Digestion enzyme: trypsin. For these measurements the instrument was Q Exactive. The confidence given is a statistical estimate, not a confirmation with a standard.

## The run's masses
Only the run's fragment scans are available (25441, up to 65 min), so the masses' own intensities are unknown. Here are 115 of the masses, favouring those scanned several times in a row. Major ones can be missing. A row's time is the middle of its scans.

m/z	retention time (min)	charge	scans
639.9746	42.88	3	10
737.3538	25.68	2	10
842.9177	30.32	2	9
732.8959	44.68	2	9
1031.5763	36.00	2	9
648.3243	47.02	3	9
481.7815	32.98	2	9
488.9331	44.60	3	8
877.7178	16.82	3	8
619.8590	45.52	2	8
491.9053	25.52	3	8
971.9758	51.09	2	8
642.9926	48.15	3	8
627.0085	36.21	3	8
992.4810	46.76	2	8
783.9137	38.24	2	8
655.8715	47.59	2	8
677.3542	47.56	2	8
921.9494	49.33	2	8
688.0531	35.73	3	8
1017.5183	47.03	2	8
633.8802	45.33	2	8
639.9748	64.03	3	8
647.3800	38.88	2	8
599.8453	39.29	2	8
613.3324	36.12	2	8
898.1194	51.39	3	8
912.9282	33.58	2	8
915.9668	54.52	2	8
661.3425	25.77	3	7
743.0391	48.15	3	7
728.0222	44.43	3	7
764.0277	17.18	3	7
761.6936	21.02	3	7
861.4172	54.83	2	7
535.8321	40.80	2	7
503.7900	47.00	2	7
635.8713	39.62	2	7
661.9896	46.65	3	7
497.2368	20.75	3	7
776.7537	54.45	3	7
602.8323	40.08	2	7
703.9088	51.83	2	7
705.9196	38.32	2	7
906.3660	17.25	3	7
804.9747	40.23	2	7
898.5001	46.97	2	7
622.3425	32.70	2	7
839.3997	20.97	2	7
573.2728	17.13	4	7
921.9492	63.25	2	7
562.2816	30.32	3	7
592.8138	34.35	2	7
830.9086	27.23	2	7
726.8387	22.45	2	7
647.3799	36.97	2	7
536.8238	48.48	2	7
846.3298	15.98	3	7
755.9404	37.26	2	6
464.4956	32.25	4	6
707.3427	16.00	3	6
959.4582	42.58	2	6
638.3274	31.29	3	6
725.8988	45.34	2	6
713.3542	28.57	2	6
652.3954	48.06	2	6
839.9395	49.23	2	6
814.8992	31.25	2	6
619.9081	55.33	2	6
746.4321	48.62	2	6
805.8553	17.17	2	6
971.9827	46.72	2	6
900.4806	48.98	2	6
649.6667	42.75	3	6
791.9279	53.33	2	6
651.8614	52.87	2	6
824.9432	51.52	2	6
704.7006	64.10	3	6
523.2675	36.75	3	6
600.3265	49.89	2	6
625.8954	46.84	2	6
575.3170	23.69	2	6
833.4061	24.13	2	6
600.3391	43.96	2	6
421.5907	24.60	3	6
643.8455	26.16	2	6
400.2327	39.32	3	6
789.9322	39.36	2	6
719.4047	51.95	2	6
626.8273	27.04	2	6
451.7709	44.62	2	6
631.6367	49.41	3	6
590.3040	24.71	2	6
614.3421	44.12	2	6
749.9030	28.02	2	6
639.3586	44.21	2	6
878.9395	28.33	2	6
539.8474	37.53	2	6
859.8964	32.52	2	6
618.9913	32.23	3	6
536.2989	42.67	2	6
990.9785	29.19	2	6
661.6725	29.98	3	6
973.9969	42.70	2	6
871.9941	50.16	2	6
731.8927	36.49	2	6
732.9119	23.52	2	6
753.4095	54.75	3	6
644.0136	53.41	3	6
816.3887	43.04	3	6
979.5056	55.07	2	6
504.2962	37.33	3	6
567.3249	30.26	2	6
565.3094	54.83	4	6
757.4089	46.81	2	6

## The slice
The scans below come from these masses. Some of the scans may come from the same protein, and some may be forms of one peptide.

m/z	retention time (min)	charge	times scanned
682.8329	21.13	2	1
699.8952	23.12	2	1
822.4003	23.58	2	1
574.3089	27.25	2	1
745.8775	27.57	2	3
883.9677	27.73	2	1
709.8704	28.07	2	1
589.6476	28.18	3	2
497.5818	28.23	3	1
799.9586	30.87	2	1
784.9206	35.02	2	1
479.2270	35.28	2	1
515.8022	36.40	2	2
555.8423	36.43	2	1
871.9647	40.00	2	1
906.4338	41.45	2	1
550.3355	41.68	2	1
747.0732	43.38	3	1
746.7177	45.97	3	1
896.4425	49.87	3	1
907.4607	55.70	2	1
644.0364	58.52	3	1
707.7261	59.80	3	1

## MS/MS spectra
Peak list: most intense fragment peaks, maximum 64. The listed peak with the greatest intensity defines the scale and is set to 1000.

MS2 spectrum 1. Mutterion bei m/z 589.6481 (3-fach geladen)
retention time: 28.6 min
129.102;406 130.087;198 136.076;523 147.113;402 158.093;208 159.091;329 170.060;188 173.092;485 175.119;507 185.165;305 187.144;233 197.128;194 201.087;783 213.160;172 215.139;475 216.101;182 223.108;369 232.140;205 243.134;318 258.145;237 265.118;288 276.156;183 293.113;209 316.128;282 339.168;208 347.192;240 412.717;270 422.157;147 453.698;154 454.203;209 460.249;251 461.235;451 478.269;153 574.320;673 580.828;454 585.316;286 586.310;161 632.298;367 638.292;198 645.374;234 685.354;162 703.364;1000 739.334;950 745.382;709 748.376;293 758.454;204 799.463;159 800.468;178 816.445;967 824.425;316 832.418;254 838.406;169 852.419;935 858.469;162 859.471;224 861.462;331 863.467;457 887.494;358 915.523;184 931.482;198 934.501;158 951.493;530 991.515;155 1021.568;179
Suggested sequence: LTTNHGDIVIELNAEK (99%)
Marked peaks: 147.11 (y1); 276.16 (y2); 347.19 (y3); 461.24 (y4); 574.32 (y5); 703.36 (y6); 816.45 (y7); 915.52 (y8); 215.14 (b2); 739.33 (b7); 852.42 (b8); 951.49 (b9); 129.10 (y1-18); 130.09 (y1-17); 258.15 (y2-18); 685.35 (y6-18); 197.13 (b2-18); 187.14 (a2); 824.43 (a8); 454.20 (internal TTNH)
Looks chimeric with: ANHSEVMHIIGDVEGR (3+, m/z 588.62): 175.12 (y1); 232.14 (y2); 460.25 (y4); 632.30 (y6); 638.29 (b6); 745.38 (y7); 858.47 (y8)

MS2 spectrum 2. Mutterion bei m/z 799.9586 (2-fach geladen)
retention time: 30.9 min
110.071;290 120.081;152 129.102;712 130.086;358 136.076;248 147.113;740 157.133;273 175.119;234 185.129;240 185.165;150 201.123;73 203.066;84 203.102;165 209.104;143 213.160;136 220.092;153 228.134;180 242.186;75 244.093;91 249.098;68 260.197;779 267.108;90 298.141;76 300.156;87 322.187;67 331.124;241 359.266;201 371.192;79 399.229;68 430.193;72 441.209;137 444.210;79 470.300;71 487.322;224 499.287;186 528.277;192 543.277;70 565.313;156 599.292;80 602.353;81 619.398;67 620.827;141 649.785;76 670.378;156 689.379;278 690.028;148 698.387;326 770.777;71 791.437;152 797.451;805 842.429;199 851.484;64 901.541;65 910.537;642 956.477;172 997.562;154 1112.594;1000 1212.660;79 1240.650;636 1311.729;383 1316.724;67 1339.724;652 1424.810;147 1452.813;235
Suggested sequence: IREEGIVLSDQVLK (99%)
Marked peaks: 147.11 (y1); 260.20 (y2); 359.27 (y3); 487.32 (y4); 602.35 (y5); 689.38 (y6); 901.54 (y8); 399.23 (b3); 528.28 (b4); 698.39 (b6); 797.45 (b7); 910.54 (b8); 997.56 (b9); 499.29 (b9^2); 1112.59 (b10); 1240.65 (b11); 620.83 (b11^2); 1339.72 (b12); 670.38 (b12^2); 1452.81 (b13); 129.10 (y1-18); 130.09 (y1-17); 242.19 (y2-18); 470.30 (y4-17); 1311.73 (y12-18); 1212.66 (a11); 1424.81 (a13); 791.44 (prec-17^2); 185.17 (internal IV-28); 201.12 (internal LS); 203.07 (internal SD); 213.16 (internal IV); 228.13 (internal QV); 244.09 (internal DQ); 300.16 (internal EGI); 331.12 (internal SDQ); 430.19 (internal SDQV); 444.21 (internal LSDQ)

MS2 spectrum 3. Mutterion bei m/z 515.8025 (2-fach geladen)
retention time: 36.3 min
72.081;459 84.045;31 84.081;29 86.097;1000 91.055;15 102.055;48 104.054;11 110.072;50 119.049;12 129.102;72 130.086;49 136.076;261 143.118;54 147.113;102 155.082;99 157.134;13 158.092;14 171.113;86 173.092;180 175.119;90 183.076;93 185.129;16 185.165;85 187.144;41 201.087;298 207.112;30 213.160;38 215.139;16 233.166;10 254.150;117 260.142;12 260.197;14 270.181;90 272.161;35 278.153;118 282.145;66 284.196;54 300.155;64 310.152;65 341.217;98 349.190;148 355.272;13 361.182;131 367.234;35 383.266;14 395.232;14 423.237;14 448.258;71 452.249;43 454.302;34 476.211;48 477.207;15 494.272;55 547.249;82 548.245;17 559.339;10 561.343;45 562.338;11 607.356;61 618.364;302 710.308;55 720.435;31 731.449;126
Suggested sequence: EAVLGLVAMK (99%)
Marked peaks: 147.11 (y1); 278.15 (y2); 349.19 (y3); 448.26 (y4); 561.34 (y5); 618.36 (y6); 731.45 (y7); 201.09 (b2); 300.16 (b3); 129.10 (y1-18); 130.09 (y1-17); 260.14 (y2-18); 183.08 (b2-18); 282.15 (b3-18); 395.23 (b4-18); 452.25 (b5-18); 102.06 (a1); 173.09 (a2); 272.16 (a3); 143.12 (internal AV-28); 171.11 (internal AV); 185.17 (internal VL-28); 213.16 (internal VL); 270.18 (internal VLG); 284.20 (internal AVL); 341.22 (internal AVLG); 383.27 (internal VLGL); 72.08 (imm. V); 84.05 (imm. E-18); 84.08 (imm. K-17); 86.10 (imm. L/I); 104.05 (imm. M)
Looks chimeric with: TAHIALLLYADGER (3+, m/z 514.95): 175.12 (y1); 310.15 (b3); 361.18 (y3); 423.24 (b4); 476.21 (y4); 494.27 (b5); 547.25 (y5); 607.36 (b6); 710.31 (y6); 720.44 (b7)

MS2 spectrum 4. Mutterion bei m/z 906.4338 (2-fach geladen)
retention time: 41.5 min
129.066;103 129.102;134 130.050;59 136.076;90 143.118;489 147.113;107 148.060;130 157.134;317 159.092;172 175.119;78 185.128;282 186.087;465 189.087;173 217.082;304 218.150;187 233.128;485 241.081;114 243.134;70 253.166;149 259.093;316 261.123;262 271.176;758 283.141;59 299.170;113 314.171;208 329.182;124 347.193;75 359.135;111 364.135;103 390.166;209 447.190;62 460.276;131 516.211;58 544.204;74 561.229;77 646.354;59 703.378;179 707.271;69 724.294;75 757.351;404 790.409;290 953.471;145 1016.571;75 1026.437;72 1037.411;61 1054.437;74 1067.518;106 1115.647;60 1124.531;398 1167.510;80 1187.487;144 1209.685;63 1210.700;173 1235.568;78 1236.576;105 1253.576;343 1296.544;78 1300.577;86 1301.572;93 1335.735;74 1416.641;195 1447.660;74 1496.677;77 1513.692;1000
Suggested sequence: GAGIPYEGNYSGWLEAK (99%)
Marked peaks: 147.11 (y1); 218.15 (y2); 347.19 (y3); 460.28 (y4); 646.35 (y5); 703.38 (y6); 790.41 (y7); 953.47 (y8); 1067.52 (y9); 1124.53 (y10); 1253.58 (y11); 1416.64 (y12); 1513.69 (y13); 757.35 (y13^2); 129.07 (b2); 186.09 (b3); 299.17 (b4); 129.10 (y1-18); 329.18 (y3-18); 1235.57 (y11-18); 1496.68 (y13-17); 1447.66 (b14-18); 271.18 (a4); 233.13 (internal PY-28); 243.13 (internal LE); 261.12 (internal PY); 314.17 (internal LEA); 390.17 (internal PYE); 447.19 (internal PYEG); 561.23 (internal PYEGN); 724.29 (internal PYEGNY); 136.08 (imm. Y); 159.09 (imm. W); 1236.58 (y11-18+i)

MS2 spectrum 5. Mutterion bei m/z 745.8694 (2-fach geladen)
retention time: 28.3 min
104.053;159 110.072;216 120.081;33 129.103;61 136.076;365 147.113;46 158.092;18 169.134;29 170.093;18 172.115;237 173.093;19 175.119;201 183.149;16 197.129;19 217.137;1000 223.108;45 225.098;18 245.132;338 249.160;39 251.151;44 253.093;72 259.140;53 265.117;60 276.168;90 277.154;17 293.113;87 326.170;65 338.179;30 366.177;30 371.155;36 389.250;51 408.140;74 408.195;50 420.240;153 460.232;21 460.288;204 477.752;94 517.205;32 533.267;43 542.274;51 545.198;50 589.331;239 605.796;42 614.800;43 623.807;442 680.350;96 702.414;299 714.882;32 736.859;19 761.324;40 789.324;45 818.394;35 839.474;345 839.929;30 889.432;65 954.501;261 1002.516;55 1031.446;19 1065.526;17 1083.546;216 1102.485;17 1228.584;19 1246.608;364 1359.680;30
Suggested sequence: MIYEDHLEAITR (99%)
Marked peaks: 175.12 (y1); 276.17 (y2); 389.25 (y3); 460.29 (y4); 589.33 (y5); 702.41 (y6); 839.47 (y7); 420.24 (y7^2); 954.50 (y8); 477.75 (y8^2); 1083.55 (y9); 542.27 (y9^2); 1246.61 (y10); 623.81 (y10^2); 1359.68 (y11); 680.35 (y11^2); 245.13 (b2); 408.20 (b3); 789.32 (b6); 1031.45 (b8); 1102.49 (b9); 158.09 (y1-17); 259.14 (y2-17); 1065.53 (y9-18); 533.27 (y9-18^2); 1228.58 (y10-18); 614.80 (y10-18^2); 217.14 (a2); 761.32 (a6); 736.86 (prec-18^2); 225.10 (internal DH-28); 249.16 (internal IY-28); 251.15 (internal HL); 253.09 (internal DH); 265.12 (internal YE-28); 277.15 (internal IY); 293.11 (internal YE); 366.18 (internal DHL); 408.14 (internal YED); 545.20 (internal YEDH); 104.05 (imm. M); 110.07 (imm. H); 136.08 (imm. Y)

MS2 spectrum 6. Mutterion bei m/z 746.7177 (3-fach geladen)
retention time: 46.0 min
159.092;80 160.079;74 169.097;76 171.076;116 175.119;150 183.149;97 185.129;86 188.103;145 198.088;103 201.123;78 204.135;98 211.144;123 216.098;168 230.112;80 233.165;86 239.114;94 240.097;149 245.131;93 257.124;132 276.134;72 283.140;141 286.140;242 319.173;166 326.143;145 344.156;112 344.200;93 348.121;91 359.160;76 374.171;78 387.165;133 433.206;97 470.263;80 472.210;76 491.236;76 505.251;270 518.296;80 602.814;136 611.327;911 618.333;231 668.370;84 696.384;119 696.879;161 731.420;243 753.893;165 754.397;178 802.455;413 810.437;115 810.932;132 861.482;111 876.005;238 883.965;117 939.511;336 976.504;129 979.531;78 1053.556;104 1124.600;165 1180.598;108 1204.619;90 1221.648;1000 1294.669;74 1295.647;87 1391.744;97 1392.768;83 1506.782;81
Suggested sequence: NTQQFIDGLPANHALLWGSR (95%)
Marked peaks: 175.12 (y1); 319.17 (y3); 505.25 (y4); 618.33 (y5); 731.42 (y6); 802.46 (y7); 939.51 (y8); 470.26 (y8^2); 1053.56 (y9); 1124.60 (y10); 1221.65 (y11); 611.33 (y11^2); 1391.74 (y13); 696.38 (y13^2); 1506.78 (y14); 753.89 (y14^2); 810.44 (y15^2); 883.97 (y16^2); 216.10 (b2); 344.16 (b3); 472.21 (b4); 1204.62 (y11-17); 602.81 (y11-17^2); 198.09 (b2-18); 326.14 (b3-18); 188.10 (a2); 169.10 (internal PA); 183.15 (internal LP-28); 185.13 (internal AL); 211.14 (internal LP); 230.11 (internal TQ); 257.12 (internal QQ); 276.13 (internal QF); 283.14 (internal PAN); 286.14 (internal IDG); 433.21 (internal FIDG); 491.24 (internal PANHA); 159.09 (imm. W); 696.88 (y13^2+i); 754.40 (y14^2+i); 810.93 (y15^2+i)

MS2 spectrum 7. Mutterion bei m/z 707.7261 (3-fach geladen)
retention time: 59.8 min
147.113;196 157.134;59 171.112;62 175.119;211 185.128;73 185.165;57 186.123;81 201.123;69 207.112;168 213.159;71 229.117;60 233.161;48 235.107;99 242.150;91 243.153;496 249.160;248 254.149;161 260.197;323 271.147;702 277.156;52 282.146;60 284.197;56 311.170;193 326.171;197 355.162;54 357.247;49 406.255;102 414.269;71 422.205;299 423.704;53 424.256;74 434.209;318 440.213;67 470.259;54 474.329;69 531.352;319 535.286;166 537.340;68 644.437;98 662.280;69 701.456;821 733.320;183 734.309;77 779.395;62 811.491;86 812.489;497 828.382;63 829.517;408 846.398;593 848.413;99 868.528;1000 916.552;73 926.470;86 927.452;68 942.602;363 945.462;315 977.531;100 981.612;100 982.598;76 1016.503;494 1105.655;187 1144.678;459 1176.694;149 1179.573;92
Suggested sequence: GKTEMDALVAYLQGLGTIIK (99%)
Marked peaks: 147.11 (y1); 260.20 (y2); 474.33 (y4); 531.35 (y5); 644.44 (y6); 701.46 (y7); 829.52 (y8); 942.60 (y9); 1105.66 (y10); 1176.69 (y11); 186.12 (b2); 662.28 (b6); 733.32 (b7); 846.40 (b8); 423.70 (b8^2); 945.46 (b9); 1016.50 (b10); 1179.57 (b11); 811.49 (y8-18); 812.49 (y8-17); 406.26 (y8-18^2); 828.38 (b8-18); 927.45 (b9-18); 157.13 (internal AL-28); 171.11 (internal VA); 185.13 (internal AL); 185.17 (internal LV-28); 207.11 (internal AY-28); 213.16 (internal LV); 235.11 (internal AY); 242.15 (internal LQ); 249.16 (internal YL-28); 277.16 (internal YL); 284.20 (internal ALV)

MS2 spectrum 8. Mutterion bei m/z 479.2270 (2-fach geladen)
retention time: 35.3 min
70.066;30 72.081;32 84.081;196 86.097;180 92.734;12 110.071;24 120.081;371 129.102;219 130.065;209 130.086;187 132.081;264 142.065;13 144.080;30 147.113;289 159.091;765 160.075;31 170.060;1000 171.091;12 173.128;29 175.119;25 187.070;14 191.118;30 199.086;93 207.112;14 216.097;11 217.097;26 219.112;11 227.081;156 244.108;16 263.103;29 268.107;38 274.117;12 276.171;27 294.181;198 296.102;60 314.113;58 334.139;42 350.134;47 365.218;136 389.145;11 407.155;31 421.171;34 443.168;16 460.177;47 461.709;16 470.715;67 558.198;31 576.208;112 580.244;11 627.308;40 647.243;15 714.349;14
Suggested sequence: WGSFDAFK (98%)
Marked peaks: 147.11 (y1); 294.18 (y2); 365.22 (y3); 627.31 (y5); 714.35 (y6); 244.11 (b2); 129.10 (y1-18); 130.09 (y1-17); 276.17 (y2-18); 470.72 (prec-17^2); 334.14 (internal FDA); 350.13 (internal SFD); 407.16 (internal GSFD); 421.17 (internal SFDA); 84.08 (imm. K-17); 120.08 (imm. F); 159.09 (imm. W)

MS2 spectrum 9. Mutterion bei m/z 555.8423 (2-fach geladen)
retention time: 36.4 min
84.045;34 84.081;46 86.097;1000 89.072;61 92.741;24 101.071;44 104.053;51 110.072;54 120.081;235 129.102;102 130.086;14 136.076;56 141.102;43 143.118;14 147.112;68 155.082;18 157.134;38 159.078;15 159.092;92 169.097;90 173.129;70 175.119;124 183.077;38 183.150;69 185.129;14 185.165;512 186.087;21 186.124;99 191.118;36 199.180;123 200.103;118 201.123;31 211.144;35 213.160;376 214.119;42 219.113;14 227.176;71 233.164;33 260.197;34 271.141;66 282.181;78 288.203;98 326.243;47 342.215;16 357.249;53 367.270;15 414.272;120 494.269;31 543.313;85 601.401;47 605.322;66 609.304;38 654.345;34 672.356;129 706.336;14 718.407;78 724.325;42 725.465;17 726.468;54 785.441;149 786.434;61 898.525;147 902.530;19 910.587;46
Suggested sequence: VLLIEEGPLK (99%)
Marked peaks: 147.11 (y1); 260.20 (y2); 357.25 (y3); 414.27 (y4); 543.31 (y5); 672.36 (y6); 785.44 (y7); 898.53 (y8); 213.16 (b2); 326.24 (b3); 129.10 (y1-18); 130.09 (y1-17); 654.35 (y6-18); 185.17 (a2); 155.08 (internal GP); 183.15 (internal PL-28); 199.18 (internal LL-28); 211.14 (internal PL); 227.18 (internal LL); 84.05 (imm. E-18); 84.08 (imm. K-17); 86.10 (imm. L/I)

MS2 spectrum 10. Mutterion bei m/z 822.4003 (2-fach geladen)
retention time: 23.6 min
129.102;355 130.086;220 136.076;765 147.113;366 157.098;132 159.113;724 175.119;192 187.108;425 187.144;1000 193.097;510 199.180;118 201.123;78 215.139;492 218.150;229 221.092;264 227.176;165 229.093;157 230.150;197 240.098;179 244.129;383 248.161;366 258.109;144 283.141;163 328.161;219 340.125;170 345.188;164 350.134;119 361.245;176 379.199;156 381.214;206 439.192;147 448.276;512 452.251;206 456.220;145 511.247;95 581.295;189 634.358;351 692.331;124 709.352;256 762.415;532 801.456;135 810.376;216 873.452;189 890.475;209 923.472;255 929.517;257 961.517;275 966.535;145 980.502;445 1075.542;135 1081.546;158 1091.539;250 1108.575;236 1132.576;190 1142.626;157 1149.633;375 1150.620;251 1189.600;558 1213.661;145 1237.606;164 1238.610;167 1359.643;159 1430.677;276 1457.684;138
Suggested sequence: SVGYEQGTIQEAYAK (99%)
Marked peaks: 147.11 (y1); 218.15 (y2); 381.21 (y3); 452.25 (y4); 581.30 (y5); 709.35 (y6); 980.50 (y9); 1108.58 (y10); 1237.61 (y11); 1457.68 (y13); 187.11 (b2); 244.13 (b3); 129.10 (y1-18); 130.09 (y1-17); 201.12 (y2-17); 692.33 (y6-17); 1091.54 (y10-17); 159.11 (a2); 350.13 (internal GYE); 136.08 (imm. Y); 1238.61 (y11+i)

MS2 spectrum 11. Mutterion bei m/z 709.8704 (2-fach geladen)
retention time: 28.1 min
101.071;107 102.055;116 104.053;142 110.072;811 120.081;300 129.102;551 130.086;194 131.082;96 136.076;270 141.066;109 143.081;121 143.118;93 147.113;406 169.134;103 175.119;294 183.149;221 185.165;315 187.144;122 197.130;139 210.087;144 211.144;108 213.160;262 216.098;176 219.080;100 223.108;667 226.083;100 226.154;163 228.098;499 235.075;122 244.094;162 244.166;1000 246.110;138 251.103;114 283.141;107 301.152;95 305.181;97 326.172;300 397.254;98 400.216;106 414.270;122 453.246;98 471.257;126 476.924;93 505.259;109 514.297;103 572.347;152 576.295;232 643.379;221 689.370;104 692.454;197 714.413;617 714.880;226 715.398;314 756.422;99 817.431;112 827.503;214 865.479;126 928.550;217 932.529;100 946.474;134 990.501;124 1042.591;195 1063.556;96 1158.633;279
Suggested sequence: GTSMNTIAASAGLPK (99%)
Marked peaks: 147.11 (y1); 244.17 (y2); 414.27 (y4); 572.35 (y6); 643.38 (y7); 714.41 (y8); 827.50 (y9); 928.55 (y10); 1042.59 (y11); 246.11 (b3); 129.10 (y1-18); 130.09 (y1-17); 226.15 (y2-18); 141.07 (b2-18); 228.10 (b3-18); 131.08 (a2); 216.10 (internal SAG); 301.15 (internal AASA); 104.05 (imm. M)

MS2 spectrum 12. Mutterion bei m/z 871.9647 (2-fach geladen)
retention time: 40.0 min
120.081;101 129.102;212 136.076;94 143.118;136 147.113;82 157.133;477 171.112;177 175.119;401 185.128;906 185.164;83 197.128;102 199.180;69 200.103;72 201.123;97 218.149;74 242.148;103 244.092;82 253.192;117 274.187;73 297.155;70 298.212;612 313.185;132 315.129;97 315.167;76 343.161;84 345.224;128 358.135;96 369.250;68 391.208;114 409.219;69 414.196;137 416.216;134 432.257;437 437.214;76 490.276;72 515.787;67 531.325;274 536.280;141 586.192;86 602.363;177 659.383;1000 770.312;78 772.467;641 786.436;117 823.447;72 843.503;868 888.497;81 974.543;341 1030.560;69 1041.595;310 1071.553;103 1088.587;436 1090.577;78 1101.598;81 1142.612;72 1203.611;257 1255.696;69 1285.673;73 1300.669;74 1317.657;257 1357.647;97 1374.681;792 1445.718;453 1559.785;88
Suggested sequence: ALLAGNDNMALGAVSAVR (99%)
Marked peaks: 175.12 (y1); 274.19 (y2); 345.22 (y3); 432.26 (y4); 531.33 (y5); 602.36 (y6); 659.38 (y7); 772.47 (y8); 843.50 (y9); 974.54 (y10); 1088.59 (y11); 1203.61 (y12); 1317.66 (y13); 1374.68 (y14); 1445.72 (y15); 185.13 (b2); 298.21 (b3); 369.25 (b4); 1071.55 (y11-17); 536.28 (y11-17^2); 1357.65 (y14-17); 157.13 (a2); 143.12 (internal LG-28); 171.11 (internal LG); 242.15 (internal LAG); 313.19 (internal ALGA); 315.17 (internal GAVS); 358.14 (internal AGND)

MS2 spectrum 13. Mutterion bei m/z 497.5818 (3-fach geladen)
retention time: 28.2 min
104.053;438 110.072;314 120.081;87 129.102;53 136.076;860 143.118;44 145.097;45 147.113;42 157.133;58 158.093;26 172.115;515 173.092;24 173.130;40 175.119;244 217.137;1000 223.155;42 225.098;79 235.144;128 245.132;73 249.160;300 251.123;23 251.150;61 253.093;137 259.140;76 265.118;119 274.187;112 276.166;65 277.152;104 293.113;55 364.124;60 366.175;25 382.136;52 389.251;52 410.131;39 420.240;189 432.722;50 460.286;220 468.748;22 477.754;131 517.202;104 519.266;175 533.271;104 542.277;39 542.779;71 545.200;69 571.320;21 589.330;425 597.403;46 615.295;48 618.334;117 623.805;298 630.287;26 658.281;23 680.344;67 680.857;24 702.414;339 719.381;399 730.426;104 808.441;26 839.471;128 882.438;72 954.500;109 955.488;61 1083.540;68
The same neutral mass as scan 5, at another charge and at about the same time. Recurring here: scan 5's y7, y7^2, y8, y8^2, y9, y9^2, y10^2 and y11^2.
Suggested sequence: MIYEDHLEAITR (99%)
Marked peaks: 175.12 (y1); 276.17 (y2); 389.25 (y3); 460.29 (y4); 589.33 (y5); 702.41 (y6); 839.47 (y7); 420.24 (y7^2); 954.50 (y8); 477.75 (y8^2); 1083.54 (y9); 542.28 (y9^2); 623.81 (y10^2); 680.34 (y11^2); 245.13 (b2); 158.09 (y1-17); 259.14 (y2-17); 571.32 (y5-18); 468.75 (y8-18^2); 533.27 (y9-18^2); 615.30 (y10-17^2); 217.14 (a2); 223.16 (internal HL-28); 225.10 (internal DH-28); 249.16 (internal IY-28); 251.15 (internal HL); 253.09 (internal DH); 265.12 (internal YE-28); 277.15 (internal IY); 293.11 (internal YE); 364.12 (internal EDH-18); 366.18 (internal DHL); 382.14 (internal EDH); 545.20 (internal YEDH); 104.05 (imm. M); 110.07 (imm. H); 136.08 (imm. Y)

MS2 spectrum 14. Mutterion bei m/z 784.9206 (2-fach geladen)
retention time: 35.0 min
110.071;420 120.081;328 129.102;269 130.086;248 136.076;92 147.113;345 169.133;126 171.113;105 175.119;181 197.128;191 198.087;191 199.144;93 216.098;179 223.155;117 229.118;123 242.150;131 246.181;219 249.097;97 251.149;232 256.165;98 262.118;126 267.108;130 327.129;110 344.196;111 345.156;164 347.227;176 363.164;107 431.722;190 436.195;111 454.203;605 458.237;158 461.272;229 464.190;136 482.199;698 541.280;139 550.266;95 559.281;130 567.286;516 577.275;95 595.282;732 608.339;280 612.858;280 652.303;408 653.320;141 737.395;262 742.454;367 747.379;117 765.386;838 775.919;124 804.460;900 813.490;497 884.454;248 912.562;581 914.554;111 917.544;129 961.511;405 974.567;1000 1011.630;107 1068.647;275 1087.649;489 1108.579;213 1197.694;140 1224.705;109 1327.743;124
Suggested sequence: GGTEHLGLPVFNTVK (90%)
Marked peaks: 147.11 (y1); 246.18 (y2); 347.23 (y3); 461.27 (y4); 608.34 (y5); 804.46 (y7); 917.54 (y8); 974.57 (y9); 1087.65 (y10); 1224.71 (y11); 612.86 (y11^2); 216.10 (b3); 482.20 (b5); 595.28 (b6); 652.30 (b7); 765.39 (b8); 431.72 (b9^2); 961.51 (b10); 1108.58 (b11); 129.10 (y1-18); 130.09 (y1-17); 198.09 (b3-18); 327.13 (b4-18); 464.19 (b5-18); 577.28 (b6-18); 747.38 (b8-18); 454.20 (a5); 567.29 (a6); 737.40 (a8); 775.92 (prec-18^2); 169.13 (internal PV-28); 171.11 (internal LG); 197.13 (internal PV); 223.16 (internal HL-28); 249.10 (internal EH-18); 251.15 (internal HL); 262.12 (internal FN); 267.11 (internal EH); 344.20 (internal PVF); 345.16 (internal FNT-18); 363.16 (internal FNT); 458.24 (internal PVFN); 110.07 (imm. H); 120.08 (imm. F)

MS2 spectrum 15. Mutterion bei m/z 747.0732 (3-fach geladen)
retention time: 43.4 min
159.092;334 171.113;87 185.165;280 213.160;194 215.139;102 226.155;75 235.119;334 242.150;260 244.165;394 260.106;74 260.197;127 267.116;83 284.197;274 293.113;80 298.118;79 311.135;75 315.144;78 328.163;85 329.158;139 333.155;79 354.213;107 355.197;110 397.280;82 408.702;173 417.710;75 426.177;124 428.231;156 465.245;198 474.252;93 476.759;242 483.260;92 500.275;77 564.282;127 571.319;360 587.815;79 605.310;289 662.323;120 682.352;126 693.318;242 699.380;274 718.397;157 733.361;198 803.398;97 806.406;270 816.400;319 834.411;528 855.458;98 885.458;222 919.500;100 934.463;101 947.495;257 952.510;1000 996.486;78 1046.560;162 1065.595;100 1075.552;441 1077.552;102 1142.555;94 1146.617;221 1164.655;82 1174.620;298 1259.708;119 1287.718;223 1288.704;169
Suggested sequence: RGDYLGATIQVIPHITDEIK (99%)
Marked peaks: 260.20 (y2); 718.40 (y6); 855.46 (y7); 428.23 (y7^2); 952.51 (y8); 476.76 (y8^2); 1065.60 (y9); 1164.66 (y10); 329.16 (b3); 605.31 (b5); 662.32 (b6); 733.36 (b7); 834.41 (b8); 417.71 (b8^2); 947.50 (b9); 474.25 (b9^2); 1075.55 (b10); 1174.62 (b11); 587.82 (b11^2); 1287.72 (b12); 816.40 (b8-18); 408.70 (b8-18^2); 465.25 (b9-18^2); 919.50 (a9); 1259.71 (a12); 171.11 (internal LG); 215.14 (internal TI); 235.12 (internal PH); 242.15 (internal IQ); 564.28 (internal PHITD); 693.32 (internal PHITDE)
Looks chimeric with: VLETTMQMYEQWQAQQPK (3+, m/z 747.02): 213.16 (b2); 244.17 (y2); 571.32 (y5); 699.38 (y6); 803.40 (b7); 885.46 (y7); 1142.56 (y9)

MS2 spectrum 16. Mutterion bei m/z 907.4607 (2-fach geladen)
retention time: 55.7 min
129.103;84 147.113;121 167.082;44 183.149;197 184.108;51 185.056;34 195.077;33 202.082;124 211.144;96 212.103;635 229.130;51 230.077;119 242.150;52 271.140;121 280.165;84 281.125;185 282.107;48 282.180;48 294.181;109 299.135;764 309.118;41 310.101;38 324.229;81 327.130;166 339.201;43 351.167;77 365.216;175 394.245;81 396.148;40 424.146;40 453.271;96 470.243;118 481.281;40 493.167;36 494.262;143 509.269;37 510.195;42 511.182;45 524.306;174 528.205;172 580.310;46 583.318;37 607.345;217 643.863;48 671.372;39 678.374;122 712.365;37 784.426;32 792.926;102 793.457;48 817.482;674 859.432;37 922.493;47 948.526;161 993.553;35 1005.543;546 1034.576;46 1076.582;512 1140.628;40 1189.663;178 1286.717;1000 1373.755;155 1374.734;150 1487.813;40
Suggested sequence: NDPNSPIAGMPILEAFK (99%)
Marked peaks: 147.11 (y1); 294.18 (y2); 365.22 (y3); 494.26 (y4); 607.35 (y5); 817.48 (y7); 948.53 (y8); 1005.54 (y9); 1076.58 (y10); 1189.66 (y11); 1286.72 (y12); 643.86 (y12^2); 1373.76 (y13); 792.93 (y15^2); 230.08 (b2); 327.13 (b3); 528.21 (b5); 129.10 (y1-18); 678.37 (y13-18^2); 309.12 (b3-18); 310.10 (b3-17); 424.15 (b4-17); 510.20 (b5-18); 511.18 (b5-17); 202.08 (a2); 299.14 (a3); 183.15 (internal PI-28); 184.11 (internal PN-28); 211.14 (internal PI); 212.10 (internal PN); 242.15 (internal IAG); 282.18 (internal PIA); 324.23 (internal PIL); 339.20 (internal PIAG); 453.27 (internal PILE); 470.24 (internal PIAGM); 509.27 (internal PNSPI); 524.31 (internal PILEA); 580.31 (internal PNSPIA); 671.37 (internal PILEAF)

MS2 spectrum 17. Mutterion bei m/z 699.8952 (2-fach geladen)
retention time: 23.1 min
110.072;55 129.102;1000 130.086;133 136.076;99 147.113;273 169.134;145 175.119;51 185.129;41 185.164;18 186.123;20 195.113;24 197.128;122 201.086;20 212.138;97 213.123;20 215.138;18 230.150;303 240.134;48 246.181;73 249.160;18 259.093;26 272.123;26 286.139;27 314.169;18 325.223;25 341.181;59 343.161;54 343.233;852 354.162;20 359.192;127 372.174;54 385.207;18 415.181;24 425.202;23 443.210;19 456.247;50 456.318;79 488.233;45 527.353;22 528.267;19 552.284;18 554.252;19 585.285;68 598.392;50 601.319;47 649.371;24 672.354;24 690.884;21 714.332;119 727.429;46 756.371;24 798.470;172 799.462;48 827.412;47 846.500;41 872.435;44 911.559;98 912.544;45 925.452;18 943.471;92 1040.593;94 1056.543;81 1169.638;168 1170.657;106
Suggested sequence: TKEELAEAAIPVK (99%)
Marked peaks: 147.11 (y1); 246.18 (y2); 343.23 (y3); 456.32 (y4); 527.35 (y5); 598.39 (y6); 727.43 (y7); 798.47 (y8); 911.56 (y9); 1040.59 (y10); 1169.64 (y11); 649.37 (y12^2); 230.15 (b2); 359.19 (b3); 488.23 (b4); 601.32 (b5); 672.35 (b6); 872.44 (b8); 943.47 (b9); 129.10 (y1-18); 130.09 (y1-17); 325.22 (y3-18); 212.14 (b2-18); 213.12 (b2-17); 341.18 (b3-18); 925.45 (b9-18); 690.88 (prec-18^2); 169.13 (internal PV-28); 185.13 (internal LA); 197.13 (internal PV); 201.09 (internal AE); 259.09 (internal EE); 272.12 (internal AEA); 314.17 (internal ELA); 343.16 (internal AEAA); 354.16 (internal EEL-18); 372.17 (internal EEL); 385.21 (internal LAEA); 443.21 (internal EELA)

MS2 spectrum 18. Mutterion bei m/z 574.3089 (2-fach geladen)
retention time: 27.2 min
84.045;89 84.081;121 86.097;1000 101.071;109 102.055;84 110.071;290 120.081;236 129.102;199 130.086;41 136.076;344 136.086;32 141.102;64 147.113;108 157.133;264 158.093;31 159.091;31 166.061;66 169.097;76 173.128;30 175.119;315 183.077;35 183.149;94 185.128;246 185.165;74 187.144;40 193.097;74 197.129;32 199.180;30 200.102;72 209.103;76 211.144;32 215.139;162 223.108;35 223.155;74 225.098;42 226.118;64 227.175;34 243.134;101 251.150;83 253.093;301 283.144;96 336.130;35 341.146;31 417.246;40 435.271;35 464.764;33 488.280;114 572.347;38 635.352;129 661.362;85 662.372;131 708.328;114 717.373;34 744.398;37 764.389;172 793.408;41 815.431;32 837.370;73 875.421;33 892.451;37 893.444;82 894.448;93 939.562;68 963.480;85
Suggested sequence: LAAQEFAIER (99%)
Marked peaks: 175.12 (y1); 417.25 (y3); 488.28 (y4); 635.35 (y5); 764.39 (y6); 892.45 (y7); 963.48 (y8); 185.13 (b2); 158.09 (y1-17); 875.42 (y7-17); 157.13 (a2); 84.05 (imm. E-18); 86.10 (imm. L/I); 101.07 (imm. Q); 102.06 (imm. E); 120.08 (imm. F)
Looks chimeric with: HIGADVDVPAGDIGVGAR (3+, m/z 573.63): 251.15 (b2); 572.35 (y6); 708.33 (b7); 744.40 (y8); 815.43 (y9)

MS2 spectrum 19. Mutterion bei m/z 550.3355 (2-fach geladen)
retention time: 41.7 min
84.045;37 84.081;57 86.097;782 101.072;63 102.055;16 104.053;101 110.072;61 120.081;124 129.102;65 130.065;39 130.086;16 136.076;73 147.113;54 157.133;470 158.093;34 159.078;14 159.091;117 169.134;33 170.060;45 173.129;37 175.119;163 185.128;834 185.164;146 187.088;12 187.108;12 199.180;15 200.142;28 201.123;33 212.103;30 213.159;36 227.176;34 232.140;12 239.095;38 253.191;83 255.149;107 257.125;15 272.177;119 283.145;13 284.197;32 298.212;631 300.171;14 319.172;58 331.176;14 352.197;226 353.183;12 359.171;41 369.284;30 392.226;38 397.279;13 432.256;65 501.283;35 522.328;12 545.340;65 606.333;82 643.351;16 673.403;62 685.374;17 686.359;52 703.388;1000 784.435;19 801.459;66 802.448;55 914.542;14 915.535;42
Suggested sequence: AILVPGGFGLR (99%)
Marked peaks: 175.12 (y1); 606.33 (y6); 703.39 (y7); 352.20 (y7^2); 802.45 (y8); 915.54 (y9); 185.13 (b2); 298.21 (b3); 397.28 (b4); 158.09 (y1-17); 686.36 (y7-17); 157.13 (a2); 369.28 (a4); 185.16 (internal LV-28); 199.18 (internal IL-28); 212.10 (internal PGG); 213.16 (internal LV); 227.18 (internal IL); 359.17 (internal PGGF); 86.10 (imm. L/I); 120.08 (imm. F)

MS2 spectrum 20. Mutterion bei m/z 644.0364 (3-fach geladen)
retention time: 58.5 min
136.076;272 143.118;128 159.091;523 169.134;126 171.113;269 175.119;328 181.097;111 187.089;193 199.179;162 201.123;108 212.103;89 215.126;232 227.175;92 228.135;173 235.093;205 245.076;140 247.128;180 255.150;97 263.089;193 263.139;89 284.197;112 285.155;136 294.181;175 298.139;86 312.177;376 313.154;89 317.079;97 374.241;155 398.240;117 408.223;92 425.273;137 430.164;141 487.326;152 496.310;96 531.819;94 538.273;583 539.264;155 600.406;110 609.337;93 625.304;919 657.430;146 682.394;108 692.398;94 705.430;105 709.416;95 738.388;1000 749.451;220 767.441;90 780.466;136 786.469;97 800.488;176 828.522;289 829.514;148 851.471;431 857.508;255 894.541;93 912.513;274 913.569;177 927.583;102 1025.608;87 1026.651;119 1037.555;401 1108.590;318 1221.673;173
Suggested sequence: IGLNPTLLAWLISPEHR (99%)
Marked peaks: 175.12 (y1); 312.18 (y2); 538.27 (y4); 625.30 (y5); 313.15 (y5^2); 738.39 (y6); 851.47 (y7); 1037.56 (y8); 1108.59 (y9); 1221.67 (y10); 171.11 (b2); 284.20 (b3); 398.24 (b4); 692.40 (b7-17); 143.12 (a2); 199.18 (internal LL-28); 201.12 (internal IS); 212.10 (internal NP); 227.18 (internal LL); 228.14 (internal LN); 285.16 (internal GLN); 425.27 (internal PTLL); 496.31 (internal PTLLA); 682.39 (internal PTLLAW); 159.09 (imm. W)

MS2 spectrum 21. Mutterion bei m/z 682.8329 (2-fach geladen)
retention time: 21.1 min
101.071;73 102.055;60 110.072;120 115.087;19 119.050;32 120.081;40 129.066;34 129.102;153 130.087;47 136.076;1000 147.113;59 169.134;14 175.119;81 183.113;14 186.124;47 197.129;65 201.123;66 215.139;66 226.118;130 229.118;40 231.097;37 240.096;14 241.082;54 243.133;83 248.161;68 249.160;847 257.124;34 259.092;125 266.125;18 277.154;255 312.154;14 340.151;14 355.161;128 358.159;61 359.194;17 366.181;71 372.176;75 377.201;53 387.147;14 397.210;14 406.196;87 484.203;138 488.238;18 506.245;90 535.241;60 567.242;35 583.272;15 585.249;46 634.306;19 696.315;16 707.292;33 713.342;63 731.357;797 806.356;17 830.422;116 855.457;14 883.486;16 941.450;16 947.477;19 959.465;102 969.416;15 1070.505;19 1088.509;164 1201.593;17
Suggested sequence: YLEEVPQEETK (99%)
Marked peaks: 147.11 (y1); 248.16 (y2); 377.20 (y3); 506.25 (y4); 366.18 (y6^2); 830.42 (y7); 959.47 (y8); 1088.51 (y9); 1201.59 (y10); 277.15 (b2); 406.20 (b3); 535.24 (b4); 634.31 (b5); 731.36 (b6); 129.10 (y1-18); 130.09 (y1-17); 359.19 (y3-18); 488.24 (y4-18); 941.45 (y8-18); 1070.51 (y9-18); 713.34 (b6-18); 249.16 (a2); 169.13 (internal VP-28); 197.13 (internal VP); 201.12 (internal EV-28); 215.14 (internal LE-28); 226.12 (internal PQ); 229.12 (internal EV); 231.10 (internal ET); 241.08 (internal EE-18); 243.13 (internal LE); 259.09 (internal EE); 340.15 (internal EEV-18); 355.16 (internal PQE); 358.16 (internal EEV); 372.18 (internal LEE); 387.15 (internal QEE); 484.20 (internal PQEE); 585.25 (internal PQEET); 101.07 (imm. Q); 102.06 (imm. E); 136.08 (imm. Y)

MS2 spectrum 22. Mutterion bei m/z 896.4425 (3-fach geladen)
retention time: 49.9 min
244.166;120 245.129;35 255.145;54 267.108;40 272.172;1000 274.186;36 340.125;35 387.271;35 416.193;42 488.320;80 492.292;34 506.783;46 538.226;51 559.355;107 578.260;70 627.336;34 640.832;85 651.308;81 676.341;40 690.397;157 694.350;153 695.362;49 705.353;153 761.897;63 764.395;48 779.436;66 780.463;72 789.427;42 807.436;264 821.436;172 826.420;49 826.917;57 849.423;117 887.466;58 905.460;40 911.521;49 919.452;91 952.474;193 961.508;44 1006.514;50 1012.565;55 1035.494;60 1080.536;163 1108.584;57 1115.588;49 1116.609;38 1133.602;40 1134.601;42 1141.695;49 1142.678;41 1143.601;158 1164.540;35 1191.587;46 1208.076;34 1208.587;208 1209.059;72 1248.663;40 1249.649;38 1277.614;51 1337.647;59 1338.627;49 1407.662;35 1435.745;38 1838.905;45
Suggested sequence: RPTAQLLMTMHELEGEPFFADPR with an M+1 precursor (90%)
Marked peaks: 272.17 (y2); 849.42 (y7); 1035.49 (y9); 1164.54 (y10); 1277.61 (y11); 780.46 (b7); 911.52 (b8); 1012.57 (b9); 506.78 (b9^2); 1143.60 (b10); 640.83 (b11^2); 705.35 (b12^2); 761.90 (b13^2); 826.42 (b14^2); 919.45 (b16^2); 1208.08 (b21^2); 255.15 (y2-17); 245.13 (internal LM); 267.11 (internal HE); 578.26 (internal PFFAD); 826.92 (b14^2+i); 1208.59 (b21^2+i)

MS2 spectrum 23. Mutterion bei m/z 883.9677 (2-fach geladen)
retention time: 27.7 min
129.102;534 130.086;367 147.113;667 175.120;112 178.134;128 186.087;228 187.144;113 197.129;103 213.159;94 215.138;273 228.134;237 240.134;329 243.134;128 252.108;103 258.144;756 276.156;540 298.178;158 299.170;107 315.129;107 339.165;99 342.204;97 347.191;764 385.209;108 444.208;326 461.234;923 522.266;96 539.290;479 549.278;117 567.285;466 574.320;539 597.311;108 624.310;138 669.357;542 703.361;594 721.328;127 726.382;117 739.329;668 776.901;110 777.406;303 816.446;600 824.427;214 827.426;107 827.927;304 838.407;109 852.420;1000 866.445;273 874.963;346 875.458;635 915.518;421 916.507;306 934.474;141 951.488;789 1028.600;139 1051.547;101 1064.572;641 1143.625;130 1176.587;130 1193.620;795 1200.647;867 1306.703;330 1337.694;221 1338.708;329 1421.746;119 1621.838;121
Same neutral mass as scan 1, at another charge. Recurring here: scan 1's y1, y2, y3, y4, y5, y6, y7 and y8.
Suggested sequence: LTTNHGDIVIELNAEK (99%)
Marked peaks: 147.11 (y1); 276.16 (y2); 347.19 (y3); 461.23 (y4); 574.32 (y5); 703.36 (y6); 816.45 (y7); 915.52 (y8); 1028.60 (y9); 1143.63 (y10); 1200.65 (y11); 1337.69 (y12); 669.36 (y12^2); 726.38 (y13^2); 776.90 (y14^2); 827.43 (y15^2); 215.14 (b2); 567.29 (b5); 624.31 (b6); 739.33 (b7); 852.42 (b8); 951.49 (b9); 1064.57 (b10); 1193.62 (b11); 597.31 (b11^2); 1306.70 (b12); 129.10 (y1-18); 130.09 (y1-17); 258.14 (y2-18); 444.21 (y4-17); 197.13 (b2-18); 298.18 (b3-18); 549.28 (b5-18); 721.33 (b7-18); 1176.59 (b11-17); 187.14 (a2); 539.29 (a5); 824.43 (a8); 874.96 (prec-18^2); 875.46 (prec-17^2); 186.09 (internal NA); 213.16 (internal IV); 228.13 (internal LN); 243.13 (internal IE); 252.11 (internal NH); 299.17 (internal LNA); 315.13 (internal NAE); 342.20 (internal VIE); 385.21 (internal GDIV); 1338.71 (y12+i)

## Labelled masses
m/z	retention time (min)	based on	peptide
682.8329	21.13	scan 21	YLEEVPQEETK
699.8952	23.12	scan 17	TKEELAEAAIPVK
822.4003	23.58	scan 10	SVGYEQGTIQEAYAK
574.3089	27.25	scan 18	LAAQEFAIER
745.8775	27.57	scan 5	MIYEDHLEAITR
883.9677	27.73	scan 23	LTTNHGDIVIELNAEK
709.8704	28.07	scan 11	GTSMNTIAASAGLPK
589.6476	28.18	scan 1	LTTNHGDIVIELNAEK
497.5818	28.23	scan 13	MIYEDHLEAITR
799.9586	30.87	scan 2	IREEGIVLSDQVLK
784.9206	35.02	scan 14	GGTEHLGLPVFNTVK
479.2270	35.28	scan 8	WGSFDAFK
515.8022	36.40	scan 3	EAVLGLVAMK
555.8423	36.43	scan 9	VLLIEEGPLK
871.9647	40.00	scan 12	ALLAGNDNMALGAVSAVR
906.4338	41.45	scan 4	GAGIPYEGNYSGWLEAK
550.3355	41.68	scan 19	AILVPGGFGLR
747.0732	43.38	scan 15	RGDYLGATIQVIPHITDEIK
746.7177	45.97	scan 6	NTQQFIDGLPANHALLWGSR
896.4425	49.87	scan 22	RPTAQLLMTMHELEGEPFFADPR with an M+1 precursor
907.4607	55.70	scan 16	NDPNSPIAGMPILEAFK
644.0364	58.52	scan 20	IGLNPTLLAWLISPEHR
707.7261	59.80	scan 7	GKTEMDALVAYLQGLGTIIK